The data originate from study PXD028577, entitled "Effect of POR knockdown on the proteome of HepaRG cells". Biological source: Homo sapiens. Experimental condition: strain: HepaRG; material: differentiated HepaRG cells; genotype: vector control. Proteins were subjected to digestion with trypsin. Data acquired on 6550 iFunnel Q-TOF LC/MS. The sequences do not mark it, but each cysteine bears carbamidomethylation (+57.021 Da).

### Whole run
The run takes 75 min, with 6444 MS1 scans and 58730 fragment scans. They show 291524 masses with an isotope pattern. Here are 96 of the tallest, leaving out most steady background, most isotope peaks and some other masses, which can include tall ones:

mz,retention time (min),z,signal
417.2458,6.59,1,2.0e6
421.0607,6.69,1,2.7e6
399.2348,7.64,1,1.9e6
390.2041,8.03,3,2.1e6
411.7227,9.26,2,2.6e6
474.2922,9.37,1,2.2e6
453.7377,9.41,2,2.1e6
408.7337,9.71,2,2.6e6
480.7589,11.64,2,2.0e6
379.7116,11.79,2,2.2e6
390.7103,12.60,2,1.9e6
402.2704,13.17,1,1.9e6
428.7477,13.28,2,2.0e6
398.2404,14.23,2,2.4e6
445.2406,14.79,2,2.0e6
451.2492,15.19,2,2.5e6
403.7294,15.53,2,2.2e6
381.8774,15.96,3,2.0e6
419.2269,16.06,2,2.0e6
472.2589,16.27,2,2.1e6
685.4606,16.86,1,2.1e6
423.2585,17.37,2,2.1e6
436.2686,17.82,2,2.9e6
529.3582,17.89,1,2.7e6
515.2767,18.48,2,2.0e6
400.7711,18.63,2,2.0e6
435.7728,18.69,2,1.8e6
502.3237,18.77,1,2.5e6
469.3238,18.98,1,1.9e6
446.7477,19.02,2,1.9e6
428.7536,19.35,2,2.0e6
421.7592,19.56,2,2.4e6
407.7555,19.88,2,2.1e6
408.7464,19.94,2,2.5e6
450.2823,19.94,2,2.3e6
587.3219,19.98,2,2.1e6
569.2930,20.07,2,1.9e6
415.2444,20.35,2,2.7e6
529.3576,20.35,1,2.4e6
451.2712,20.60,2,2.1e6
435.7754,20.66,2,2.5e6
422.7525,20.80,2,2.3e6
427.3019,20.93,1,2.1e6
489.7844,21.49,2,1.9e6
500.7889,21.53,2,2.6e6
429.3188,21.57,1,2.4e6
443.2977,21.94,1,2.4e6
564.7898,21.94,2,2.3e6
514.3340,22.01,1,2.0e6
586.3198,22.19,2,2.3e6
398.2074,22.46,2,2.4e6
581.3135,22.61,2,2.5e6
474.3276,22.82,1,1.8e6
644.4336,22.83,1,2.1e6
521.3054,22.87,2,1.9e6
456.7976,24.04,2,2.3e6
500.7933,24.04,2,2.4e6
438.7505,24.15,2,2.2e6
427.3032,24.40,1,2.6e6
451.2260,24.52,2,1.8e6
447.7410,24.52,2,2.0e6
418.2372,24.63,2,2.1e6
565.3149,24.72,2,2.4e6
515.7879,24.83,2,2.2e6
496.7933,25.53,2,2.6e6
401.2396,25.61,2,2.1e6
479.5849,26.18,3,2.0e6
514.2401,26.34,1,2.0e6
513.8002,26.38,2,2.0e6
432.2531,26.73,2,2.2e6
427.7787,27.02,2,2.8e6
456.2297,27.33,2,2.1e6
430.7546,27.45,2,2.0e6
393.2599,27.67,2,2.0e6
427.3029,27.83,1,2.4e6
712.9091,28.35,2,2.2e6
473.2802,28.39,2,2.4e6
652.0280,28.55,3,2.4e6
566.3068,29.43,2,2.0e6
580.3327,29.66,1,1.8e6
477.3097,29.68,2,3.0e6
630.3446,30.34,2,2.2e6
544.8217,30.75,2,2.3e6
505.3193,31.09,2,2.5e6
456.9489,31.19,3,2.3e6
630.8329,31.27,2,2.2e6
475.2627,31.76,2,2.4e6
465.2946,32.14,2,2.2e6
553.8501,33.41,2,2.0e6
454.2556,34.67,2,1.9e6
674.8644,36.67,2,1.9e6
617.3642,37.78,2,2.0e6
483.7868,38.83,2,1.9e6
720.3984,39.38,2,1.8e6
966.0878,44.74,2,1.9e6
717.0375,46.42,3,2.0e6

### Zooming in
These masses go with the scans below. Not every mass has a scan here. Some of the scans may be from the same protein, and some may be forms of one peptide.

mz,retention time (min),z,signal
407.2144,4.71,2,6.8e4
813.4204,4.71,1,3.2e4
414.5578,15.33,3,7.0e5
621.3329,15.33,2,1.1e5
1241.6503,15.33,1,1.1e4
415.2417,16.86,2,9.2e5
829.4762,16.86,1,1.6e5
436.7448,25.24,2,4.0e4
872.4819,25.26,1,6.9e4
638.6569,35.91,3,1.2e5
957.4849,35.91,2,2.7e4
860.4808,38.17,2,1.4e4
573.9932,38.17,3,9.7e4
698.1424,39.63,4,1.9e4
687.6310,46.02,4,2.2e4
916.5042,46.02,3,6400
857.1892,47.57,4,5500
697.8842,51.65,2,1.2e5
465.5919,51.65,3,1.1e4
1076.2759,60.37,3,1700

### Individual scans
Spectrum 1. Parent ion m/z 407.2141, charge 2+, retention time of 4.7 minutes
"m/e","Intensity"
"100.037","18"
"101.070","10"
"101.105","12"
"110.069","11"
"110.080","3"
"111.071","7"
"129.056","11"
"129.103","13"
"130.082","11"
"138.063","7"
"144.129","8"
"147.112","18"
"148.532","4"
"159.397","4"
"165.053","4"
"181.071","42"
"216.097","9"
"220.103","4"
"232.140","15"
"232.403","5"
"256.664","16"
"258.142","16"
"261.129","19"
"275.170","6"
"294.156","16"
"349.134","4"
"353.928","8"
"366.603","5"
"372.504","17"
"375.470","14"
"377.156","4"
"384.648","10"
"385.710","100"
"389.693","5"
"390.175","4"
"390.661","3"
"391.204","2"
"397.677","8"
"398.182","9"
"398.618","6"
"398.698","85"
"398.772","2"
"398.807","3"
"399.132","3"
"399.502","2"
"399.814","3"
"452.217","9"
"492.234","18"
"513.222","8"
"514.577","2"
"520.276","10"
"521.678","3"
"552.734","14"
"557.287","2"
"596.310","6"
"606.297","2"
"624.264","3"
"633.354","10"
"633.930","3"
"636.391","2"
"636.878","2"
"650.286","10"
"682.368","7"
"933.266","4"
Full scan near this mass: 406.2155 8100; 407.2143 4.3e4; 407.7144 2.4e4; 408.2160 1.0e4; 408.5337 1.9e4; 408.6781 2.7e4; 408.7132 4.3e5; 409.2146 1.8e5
Possible identities:
- [+43.0058]-HLSASQK (90%)
Assigned peaks:
| m/z | ion |
|---|---|
| 101.070 | Imm-Q |
| 101.105 | Imm-K |
| 110.069 | Imm-H |
| 129.103 | y1-H2O |
| 147.112 | y1 |
| 181.071 | b1 |
| 258.142 | y2-NH3 |
| 261.129 | b5-H2O++ |
| 275.170 | y2 |
| 294.156 | b2 |
| 398.698 | p-NH3++ |
| 452.217 | b4 |
| 520.276 | y5 |
| 633.354 | y6 |
| 650.286 | b6-NH3 |

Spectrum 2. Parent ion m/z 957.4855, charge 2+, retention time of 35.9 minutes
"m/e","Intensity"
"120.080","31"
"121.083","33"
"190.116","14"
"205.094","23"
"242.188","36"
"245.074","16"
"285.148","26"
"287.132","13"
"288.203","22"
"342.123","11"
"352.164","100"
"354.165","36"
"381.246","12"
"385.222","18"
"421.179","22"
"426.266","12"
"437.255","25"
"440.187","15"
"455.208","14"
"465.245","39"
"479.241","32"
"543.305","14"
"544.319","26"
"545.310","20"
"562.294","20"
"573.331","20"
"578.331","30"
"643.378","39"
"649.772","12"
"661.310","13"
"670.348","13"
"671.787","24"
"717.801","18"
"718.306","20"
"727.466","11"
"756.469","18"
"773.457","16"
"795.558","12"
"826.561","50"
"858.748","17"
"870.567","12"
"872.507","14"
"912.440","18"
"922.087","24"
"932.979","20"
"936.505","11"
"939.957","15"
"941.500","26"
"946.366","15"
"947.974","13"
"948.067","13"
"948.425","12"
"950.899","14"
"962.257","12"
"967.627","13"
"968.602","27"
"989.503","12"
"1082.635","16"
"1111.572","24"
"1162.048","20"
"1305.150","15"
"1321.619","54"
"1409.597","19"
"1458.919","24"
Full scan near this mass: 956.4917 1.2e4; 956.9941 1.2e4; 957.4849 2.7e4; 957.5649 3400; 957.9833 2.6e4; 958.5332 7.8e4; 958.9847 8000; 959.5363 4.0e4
Possible identities:
- GFFIKPTVFGGVQDDMR (90%)
Assigned peaks:
| m/z | ion |
|---|---|
| 120.080 | Imm-F |
| 205.094 | b2 |
| 352.164 | b3 |
| 421.179 | y3 |
| 426.266 | int. KPTV |
| 437.255 | b8-NH3++ |
| 465.245 | b4 |
| 661.310 | y12++ |
| 872.507 | b8-H2O |
| 1321.619 | y12 |

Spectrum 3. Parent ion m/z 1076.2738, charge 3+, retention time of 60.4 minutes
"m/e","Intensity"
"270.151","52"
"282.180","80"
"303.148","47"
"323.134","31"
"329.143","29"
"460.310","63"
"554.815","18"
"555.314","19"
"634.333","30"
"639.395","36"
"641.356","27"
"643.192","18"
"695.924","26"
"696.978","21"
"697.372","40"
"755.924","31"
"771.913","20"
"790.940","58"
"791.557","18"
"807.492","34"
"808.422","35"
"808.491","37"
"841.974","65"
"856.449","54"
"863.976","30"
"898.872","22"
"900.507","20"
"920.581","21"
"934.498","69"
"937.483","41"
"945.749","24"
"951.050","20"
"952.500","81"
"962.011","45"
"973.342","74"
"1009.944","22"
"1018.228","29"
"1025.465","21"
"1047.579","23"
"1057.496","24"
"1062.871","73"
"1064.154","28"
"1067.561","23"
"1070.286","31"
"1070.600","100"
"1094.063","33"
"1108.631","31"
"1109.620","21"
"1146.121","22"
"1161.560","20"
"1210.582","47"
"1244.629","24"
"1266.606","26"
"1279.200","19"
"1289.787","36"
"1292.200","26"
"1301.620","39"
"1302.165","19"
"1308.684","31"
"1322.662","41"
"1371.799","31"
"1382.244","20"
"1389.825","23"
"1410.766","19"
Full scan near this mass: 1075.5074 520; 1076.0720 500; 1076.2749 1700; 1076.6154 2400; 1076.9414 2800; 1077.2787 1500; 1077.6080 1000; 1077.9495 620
Possible identities: no reliable match

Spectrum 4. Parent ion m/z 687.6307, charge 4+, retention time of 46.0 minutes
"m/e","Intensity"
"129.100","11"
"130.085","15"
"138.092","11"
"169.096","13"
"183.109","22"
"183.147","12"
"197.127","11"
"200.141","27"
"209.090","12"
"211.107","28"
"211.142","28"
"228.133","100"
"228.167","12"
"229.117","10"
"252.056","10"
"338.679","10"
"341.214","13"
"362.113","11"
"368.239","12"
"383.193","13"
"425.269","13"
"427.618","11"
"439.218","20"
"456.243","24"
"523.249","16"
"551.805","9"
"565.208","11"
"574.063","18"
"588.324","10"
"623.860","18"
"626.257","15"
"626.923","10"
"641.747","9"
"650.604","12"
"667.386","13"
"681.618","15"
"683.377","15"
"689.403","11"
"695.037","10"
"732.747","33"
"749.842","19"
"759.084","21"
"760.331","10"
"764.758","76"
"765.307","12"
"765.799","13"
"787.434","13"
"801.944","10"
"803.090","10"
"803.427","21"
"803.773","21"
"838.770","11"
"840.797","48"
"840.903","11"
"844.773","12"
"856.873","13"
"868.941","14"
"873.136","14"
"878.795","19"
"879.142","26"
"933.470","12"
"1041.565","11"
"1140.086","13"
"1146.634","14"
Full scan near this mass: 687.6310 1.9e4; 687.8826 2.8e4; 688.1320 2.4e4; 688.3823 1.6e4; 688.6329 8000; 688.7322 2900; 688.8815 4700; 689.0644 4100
Possible identities:
- LNLDPLITHTLNLDKINEAVELMK (90%)
Assigned peaks:
| m/z | ion |
|---|---|
| 130.085 | y1-NH3 |
| 200.141 | a2 |
| 211.107 | b2-NH3 |
| 228.133 | b2 |
| 341.214 | b3 |
| 439.218 | b4-NH3 |
| 456.243 | b4 |
| 683.377 | p-NH3++++ |
| 764.758 | y20+++ |
| 787.434 | b14++ |
| 803.090 | y21+++ |
| 803.427 | y21+++ isotope |
| 840.797 | y22+++ |
| 878.795 | y23+++ |
| 933.470 | y8 |
| 1041.565 | y18++ |
| 1146.634 | y20++ |

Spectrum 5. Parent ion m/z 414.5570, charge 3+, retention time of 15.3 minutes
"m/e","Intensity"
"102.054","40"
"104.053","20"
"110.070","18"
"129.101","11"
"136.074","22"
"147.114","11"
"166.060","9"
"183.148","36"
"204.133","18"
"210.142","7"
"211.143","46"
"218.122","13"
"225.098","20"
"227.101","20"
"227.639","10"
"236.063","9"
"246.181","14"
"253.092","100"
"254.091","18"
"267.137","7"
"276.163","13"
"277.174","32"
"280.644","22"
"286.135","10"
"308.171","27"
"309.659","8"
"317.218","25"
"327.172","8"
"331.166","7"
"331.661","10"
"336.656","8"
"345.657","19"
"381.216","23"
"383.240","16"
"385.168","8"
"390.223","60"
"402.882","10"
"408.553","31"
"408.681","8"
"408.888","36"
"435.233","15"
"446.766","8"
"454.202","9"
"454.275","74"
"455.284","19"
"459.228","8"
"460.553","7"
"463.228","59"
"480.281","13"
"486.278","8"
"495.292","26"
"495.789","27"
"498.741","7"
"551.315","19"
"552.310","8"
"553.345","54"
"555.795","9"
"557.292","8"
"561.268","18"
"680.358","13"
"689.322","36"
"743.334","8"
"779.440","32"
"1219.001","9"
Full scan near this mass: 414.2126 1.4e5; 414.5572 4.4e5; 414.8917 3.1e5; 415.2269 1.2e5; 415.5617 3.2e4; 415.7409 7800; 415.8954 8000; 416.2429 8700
Possible identities:
- DHPLPEVAHVK (99%)
Assigned peaks:
| m/z | ion |
|---|---|
| 102.054 | Imm-E |
| 110.070 | Imm-H |
| 129.101 | y1-H2O |
| 147.114 | y1 |
| 183.148 | int. PL-CO |
| 211.143 | int. PL |
| 225.098 | a2 |
| 227.101 | int. PE |
| 227.639 | y4++ |
| 246.181 | y2 |
| 253.092 | b2 |
| 277.174 | y5++ |
| 280.644 | b5++ |
| 308.171 | int. VAH |
| 381.216 | y7-H2O++ |
| 383.240 | y3 |
| 390.223 | y7++ |
| 408.553 | p-H2O+++ |
| 408.888 | p-NH3+++ |
| 435.233 | a4 |
| 446.766 | y8++ |
| 454.275 | y4 |
| 463.228 | b4 |
| 495.292 | y9++ |
| 495.789 | y9++ isotope |
| 498.741 | b9++ |
| 553.345 | y5 |
| 689.322 | b6 |
| 779.440 | y7 |
Probable second peptide in the scan: MKETAEAYLGK (3+, m/z 414.21): y2 204.133, y3 317.218, y4 480.281, y5 551.315, b5 561.268, y6 680.358

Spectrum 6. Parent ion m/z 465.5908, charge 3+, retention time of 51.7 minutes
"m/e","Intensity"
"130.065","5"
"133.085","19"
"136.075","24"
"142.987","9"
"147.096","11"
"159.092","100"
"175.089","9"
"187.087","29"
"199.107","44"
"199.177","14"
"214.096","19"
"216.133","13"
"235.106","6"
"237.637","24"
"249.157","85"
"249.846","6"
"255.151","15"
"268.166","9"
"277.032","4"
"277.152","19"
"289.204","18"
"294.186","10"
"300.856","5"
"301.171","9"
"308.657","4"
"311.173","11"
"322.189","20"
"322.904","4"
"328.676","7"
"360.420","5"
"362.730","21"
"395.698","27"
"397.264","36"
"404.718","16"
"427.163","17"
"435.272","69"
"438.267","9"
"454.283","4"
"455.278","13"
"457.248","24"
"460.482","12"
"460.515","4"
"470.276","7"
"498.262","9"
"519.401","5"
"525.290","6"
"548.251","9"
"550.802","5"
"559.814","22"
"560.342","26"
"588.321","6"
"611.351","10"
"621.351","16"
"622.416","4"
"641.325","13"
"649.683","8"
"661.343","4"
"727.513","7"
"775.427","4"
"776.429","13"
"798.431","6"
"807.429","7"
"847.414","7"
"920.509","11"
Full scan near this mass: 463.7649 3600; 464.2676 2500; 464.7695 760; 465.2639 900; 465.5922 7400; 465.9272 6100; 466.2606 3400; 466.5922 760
Possible identities:
- IYPTIWWLFR (99%)
Assigned peaks:
| m/z | ion |
|---|---|
| 136.075 | Imm-Y |
| 159.092 | Imm-W |
| 199.107 | int. PT |
| 249.157 | a2 |
| 277.152 | b2 |
| 311.173 | y4++ |
| 322.189 | y2 |
| 395.698 | y5-NH3++ |
| 435.272 | y3 |
| 457.248 | b4-H2O |
| 550.802 | y8-H2O++ |
| 559.814 | y8++ |
| 621.351 | y4 |
| 807.429 | y5 |
| 920.509 | y6 |

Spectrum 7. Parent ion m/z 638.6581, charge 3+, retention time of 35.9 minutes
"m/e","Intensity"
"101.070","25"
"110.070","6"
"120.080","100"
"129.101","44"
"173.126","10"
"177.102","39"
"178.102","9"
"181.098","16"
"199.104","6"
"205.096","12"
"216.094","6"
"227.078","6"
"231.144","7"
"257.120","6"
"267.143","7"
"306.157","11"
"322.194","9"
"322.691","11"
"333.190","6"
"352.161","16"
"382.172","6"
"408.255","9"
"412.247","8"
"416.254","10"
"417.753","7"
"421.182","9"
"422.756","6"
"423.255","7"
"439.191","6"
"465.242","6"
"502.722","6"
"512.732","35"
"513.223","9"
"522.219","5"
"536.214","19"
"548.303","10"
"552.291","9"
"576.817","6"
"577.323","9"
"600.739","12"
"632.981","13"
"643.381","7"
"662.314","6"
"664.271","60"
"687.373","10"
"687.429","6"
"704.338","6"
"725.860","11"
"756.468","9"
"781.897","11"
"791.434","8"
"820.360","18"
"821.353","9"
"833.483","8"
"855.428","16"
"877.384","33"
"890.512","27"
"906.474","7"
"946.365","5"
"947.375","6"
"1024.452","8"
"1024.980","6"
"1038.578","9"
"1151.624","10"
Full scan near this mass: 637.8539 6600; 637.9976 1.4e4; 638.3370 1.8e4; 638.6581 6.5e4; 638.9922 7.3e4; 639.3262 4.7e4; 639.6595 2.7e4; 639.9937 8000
Same neutral mass as scan 2, at another charge and at about the same time. The peaks in common include that scan's b2, b3, b4 and y3.
Possible identities:
- GFFIKPTVFGGVQDDMR (99%)
Assigned peaks:
| m/z | ion |
|---|---|
| 101.070 | Imm-Q |
| 120.080 | Imm-F |
| 177.102 | a2 |
| 205.096 | b2 |
| 306.157 | y2 |
| 352.161 | b3 |
| 382.172 | y6++ |
| 421.182 | y3 |
| 439.191 | y8++ |
| 465.242 | b4 |
| 512.732 | y9++ |
| 536.214 | y4 |
| 632.981 | p-NH3+++ |
| 664.271 | y5 |
| 781.897 | y14++ |
| 791.434 | b7 |
| 820.360 | y7 |
| 855.428 | y15++ |
| 877.384 | y8 |
| 890.512 | b8 |
| 1024.452 | y9 |
| 1151.624 | b11 |

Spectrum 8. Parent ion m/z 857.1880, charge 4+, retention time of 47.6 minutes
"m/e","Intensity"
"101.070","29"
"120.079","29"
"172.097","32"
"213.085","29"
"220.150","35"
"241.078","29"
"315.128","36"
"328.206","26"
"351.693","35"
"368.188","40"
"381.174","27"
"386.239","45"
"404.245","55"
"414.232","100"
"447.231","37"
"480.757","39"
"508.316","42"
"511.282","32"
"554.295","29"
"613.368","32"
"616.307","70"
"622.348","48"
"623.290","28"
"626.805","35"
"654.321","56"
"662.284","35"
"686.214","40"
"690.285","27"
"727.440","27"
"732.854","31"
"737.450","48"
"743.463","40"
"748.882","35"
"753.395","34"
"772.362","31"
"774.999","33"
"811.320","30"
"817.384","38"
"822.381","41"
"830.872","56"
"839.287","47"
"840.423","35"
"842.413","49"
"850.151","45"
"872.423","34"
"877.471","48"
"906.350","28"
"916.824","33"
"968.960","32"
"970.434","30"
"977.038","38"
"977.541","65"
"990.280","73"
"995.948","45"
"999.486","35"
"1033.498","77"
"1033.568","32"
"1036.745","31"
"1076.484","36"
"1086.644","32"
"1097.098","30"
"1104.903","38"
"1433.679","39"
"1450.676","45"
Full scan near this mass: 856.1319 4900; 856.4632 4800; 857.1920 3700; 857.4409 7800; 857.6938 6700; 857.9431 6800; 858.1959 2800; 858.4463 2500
Possible identities:
- SAAALPSPILNPDIPYNQLFINNEWQDAVSK (55%)
Assigned peaks:
| m/z | ion |
|---|---|
| 101.070 | Imm-Q |
| 120.079 | Imm-F |
| 386.239 | y4-H2O |
| 404.245 | y4 |
| 414.232 | b5 |
| 511.282 | b6 |
| 1033.498 | y17++ |
| 1076.484 | y9 |
| 1450.676 | y12 |

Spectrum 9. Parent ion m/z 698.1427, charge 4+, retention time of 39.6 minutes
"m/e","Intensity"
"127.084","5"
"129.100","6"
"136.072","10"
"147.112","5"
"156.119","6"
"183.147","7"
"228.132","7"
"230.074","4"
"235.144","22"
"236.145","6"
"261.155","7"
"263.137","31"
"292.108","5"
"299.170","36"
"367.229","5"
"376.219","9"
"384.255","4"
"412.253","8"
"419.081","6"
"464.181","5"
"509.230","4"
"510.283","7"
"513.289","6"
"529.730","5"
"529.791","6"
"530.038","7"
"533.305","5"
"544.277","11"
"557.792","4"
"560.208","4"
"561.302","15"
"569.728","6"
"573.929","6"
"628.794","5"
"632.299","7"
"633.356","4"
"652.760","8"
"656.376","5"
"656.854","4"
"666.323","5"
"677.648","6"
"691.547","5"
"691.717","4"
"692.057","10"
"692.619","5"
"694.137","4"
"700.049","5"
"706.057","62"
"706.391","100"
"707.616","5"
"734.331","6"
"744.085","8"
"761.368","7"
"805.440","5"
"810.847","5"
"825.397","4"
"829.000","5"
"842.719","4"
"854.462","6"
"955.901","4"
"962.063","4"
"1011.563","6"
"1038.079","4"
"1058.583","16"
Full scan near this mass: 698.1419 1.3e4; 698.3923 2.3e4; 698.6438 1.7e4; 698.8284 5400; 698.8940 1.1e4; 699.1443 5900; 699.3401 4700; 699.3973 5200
Possible identities:
- YVINAIPPTLTAK[+43.0058]IHFRPELPAER (30%)
Assigned peaks:
| m/z | ion |
|---|---|
| 136.072 | Imm-Y |
| 235.144 | a2 |
| 263.137 | b2 |
| 299.170 | int. INA |
| 376.219 | b3 |
| 412.253 | int. INAI |
| 533.305 | a5 |
| 544.277 | b5-NH3 |
| 557.792 | y9++ |
| 561.302 | b5 |
| 656.376 | b6-H2O |
| 706.057 | y18+++ |
| 706.391 | y18+++ isotope |
| 805.440 | y21+++ |
| 854.462 | y14++ |
| 1058.583 | y18++ |

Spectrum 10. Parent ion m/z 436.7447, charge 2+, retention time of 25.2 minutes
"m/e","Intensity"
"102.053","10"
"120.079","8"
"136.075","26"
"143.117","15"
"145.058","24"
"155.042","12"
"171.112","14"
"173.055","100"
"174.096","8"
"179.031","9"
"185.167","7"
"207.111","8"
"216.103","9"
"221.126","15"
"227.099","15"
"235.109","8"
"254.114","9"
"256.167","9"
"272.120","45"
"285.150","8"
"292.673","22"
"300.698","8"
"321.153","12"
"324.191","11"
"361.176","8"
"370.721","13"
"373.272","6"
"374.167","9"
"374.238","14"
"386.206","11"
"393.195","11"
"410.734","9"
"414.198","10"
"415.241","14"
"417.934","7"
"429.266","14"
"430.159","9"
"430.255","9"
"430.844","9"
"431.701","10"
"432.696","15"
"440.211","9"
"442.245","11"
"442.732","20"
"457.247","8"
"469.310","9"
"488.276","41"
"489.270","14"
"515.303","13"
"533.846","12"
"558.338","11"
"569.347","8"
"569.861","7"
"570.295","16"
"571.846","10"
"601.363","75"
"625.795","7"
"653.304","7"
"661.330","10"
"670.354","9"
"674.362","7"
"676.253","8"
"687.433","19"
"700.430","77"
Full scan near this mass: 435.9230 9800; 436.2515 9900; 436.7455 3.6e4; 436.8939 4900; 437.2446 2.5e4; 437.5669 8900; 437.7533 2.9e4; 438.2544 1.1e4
Possible identities:
- [+43.0058]-EVLNGLGK (90%)
Assigned peaks:
| m/z | ion |
|---|---|
| 102.053 | Imm-E |
| 143.117 | int. GL-CO |
| 145.058 | a1 |
| 171.112 | int. GL |
| 173.055 | b1 |
| 254.114 | b2-H2O |
| 272.120 | b2 |
| 292.673 | y6-NH3++ |
| 374.238 | y4 |
| 488.276 | y5 |
| 601.363 | y6 |
| 700.430 | y7 |

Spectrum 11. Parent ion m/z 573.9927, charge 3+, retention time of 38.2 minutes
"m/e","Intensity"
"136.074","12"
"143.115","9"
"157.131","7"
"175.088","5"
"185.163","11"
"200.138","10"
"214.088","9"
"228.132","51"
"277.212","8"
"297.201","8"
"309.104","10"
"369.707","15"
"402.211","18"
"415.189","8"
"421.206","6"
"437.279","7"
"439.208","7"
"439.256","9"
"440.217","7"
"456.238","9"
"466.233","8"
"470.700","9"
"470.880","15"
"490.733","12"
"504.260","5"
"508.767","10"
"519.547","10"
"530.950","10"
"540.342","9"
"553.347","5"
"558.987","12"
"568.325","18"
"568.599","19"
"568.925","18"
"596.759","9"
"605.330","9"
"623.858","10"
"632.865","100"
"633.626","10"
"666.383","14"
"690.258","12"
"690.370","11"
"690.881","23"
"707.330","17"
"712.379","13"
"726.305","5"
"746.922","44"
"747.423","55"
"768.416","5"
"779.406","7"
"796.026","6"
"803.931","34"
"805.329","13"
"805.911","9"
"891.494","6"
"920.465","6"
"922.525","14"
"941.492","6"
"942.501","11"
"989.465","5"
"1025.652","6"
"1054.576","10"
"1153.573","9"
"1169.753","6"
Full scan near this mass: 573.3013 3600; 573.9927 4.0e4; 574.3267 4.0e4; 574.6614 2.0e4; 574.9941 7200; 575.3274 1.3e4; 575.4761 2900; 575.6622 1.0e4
Relative to scan 4, the neutral mass is about 1027.54 Da lighter. Recurring here: that scan's b2 and b4. Moved by the same mass, divided by the ion's charge: scan 4's y20++ to 632.865 (y11++ here).
Possible identities:
- LNLDPLITHTLNLDK (90%)
Assigned peaks:
| m/z | ion |
|---|---|
| 200.138 | a2 |
| 228.132 | b2 |
| 439.208 | b4-NH3 |
| 456.238 | b4 |
| 466.233 | int. HTLN |
| 623.858 | y11-H2O++ |
| 632.865 | y11++ |
| 666.383 | b6 |
| 690.370 | y12++ |
| 746.922 | y13++ |
| 747.423 | y13++ isotope |
| 803.931 | y14++ |
| 941.492 | y8 |
| 1054.576 | y9 |

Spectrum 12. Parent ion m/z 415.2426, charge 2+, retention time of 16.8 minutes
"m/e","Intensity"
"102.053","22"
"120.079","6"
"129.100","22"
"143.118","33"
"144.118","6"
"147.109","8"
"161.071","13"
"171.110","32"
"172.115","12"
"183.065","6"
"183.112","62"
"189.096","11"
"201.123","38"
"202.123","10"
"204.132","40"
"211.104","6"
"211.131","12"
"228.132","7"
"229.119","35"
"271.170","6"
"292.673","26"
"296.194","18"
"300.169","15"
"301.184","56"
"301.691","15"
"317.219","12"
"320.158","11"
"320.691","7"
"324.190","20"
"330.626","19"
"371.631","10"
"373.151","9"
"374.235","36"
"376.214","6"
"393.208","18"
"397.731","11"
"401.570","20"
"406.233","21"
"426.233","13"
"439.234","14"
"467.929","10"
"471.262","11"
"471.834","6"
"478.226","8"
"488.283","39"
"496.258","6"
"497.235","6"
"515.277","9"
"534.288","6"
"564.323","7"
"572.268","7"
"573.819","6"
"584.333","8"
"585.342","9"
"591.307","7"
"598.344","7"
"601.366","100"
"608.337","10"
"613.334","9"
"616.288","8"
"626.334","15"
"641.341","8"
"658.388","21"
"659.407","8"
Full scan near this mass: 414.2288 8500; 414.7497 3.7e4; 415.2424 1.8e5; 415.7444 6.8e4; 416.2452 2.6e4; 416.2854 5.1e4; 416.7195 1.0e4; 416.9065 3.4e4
Compared with scan 10, the neutral mass is about 43.00 Da lighter. Shared peaks include that scan's y4, y5 and y6. Shifted by that mass: that scan's b2 to 229.119.
Possible identities:
- EVLNGLGK (99%)
Assigned peaks:
| m/z | ion |
|---|---|
| 102.053 | a1 |
| 201.123 | a2 |
| 204.132 | y2 |
| 211.104 | b2-H2O |
| 228.132 | int. LN |
| 229.119 | b2 |
| 292.673 | y6-NH3++ |
| 301.184 | y6++ |
| 317.219 | y3 |
| 324.190 | b3-H2O |
| 374.235 | y4 |
| 406.233 | p-H2O++ |
| 471.262 | y5-NH3 |
| 488.283 | y5 |
| 584.333 | y6-NH3 |
| 601.366 | y6 |
| 608.337 | b6-H2O |

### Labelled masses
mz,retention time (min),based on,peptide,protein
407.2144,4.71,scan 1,[+43.0058]-HLSASQK,COX4I1
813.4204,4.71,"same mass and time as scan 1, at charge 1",[+43.0058]-HLSASQK,COX4I1
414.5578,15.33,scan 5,DHPLPEVAHVK,COX4I1
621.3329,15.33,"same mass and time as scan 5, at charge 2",DHPLPEVAHVK,COX4I1
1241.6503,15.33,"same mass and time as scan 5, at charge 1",DHPLPEVAHVK,COX4I1
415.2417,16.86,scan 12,EVLNGLGK,MAOA
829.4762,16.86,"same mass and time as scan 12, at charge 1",EVLNGLGK,MAOA
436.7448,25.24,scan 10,[+43.0058]-EVLNGLGK,MAOA
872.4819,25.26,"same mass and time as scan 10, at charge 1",[+43.0058]-EVLNGLGK,MAOA
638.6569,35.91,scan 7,GFFIKPTVFGGVQDDMR,ALDH1B1
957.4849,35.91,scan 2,GFFIKPTVFGGVQDDMR,ALDH1B1
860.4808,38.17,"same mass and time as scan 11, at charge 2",LNLDPLITHTLNLDK,ADH6
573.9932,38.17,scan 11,LNLDPLITHTLNLDK,ADH6
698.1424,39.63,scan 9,YVINAIPPTLTAK[+43.0058]IHFRPELPAER (only a guess),"MAOA, if the peptide is right"
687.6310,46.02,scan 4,LNLDPLITHTLNLDKINEAVELMK,ADH6
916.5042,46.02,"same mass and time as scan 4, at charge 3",LNLDPLITHTLNLDKINEAVELMK,ADH6
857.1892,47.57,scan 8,SAAALPSPILNPDIPYNQLFINNEWQDAVSK (uncertain),"ALDH1B1, if the peptide is right"
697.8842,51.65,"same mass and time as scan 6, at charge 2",IYPTIWWLFR,G6PD
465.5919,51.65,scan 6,IYPTIWWLFR,G6PD
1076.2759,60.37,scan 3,unknown,-

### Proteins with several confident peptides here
- Scans 1 and 5: 2 peptides of Cytochrome c oxidase subunit 4 isoform 1, mitochondrial (COX4I1, P13073). These scans cover residues 43-60 of its 169 residues.
- Scans 4 and 11: 2 peptides of Alcohol dehydrogenase 6 (ADH6, P28332). These scans cover residues 341-364 of its 368 residues.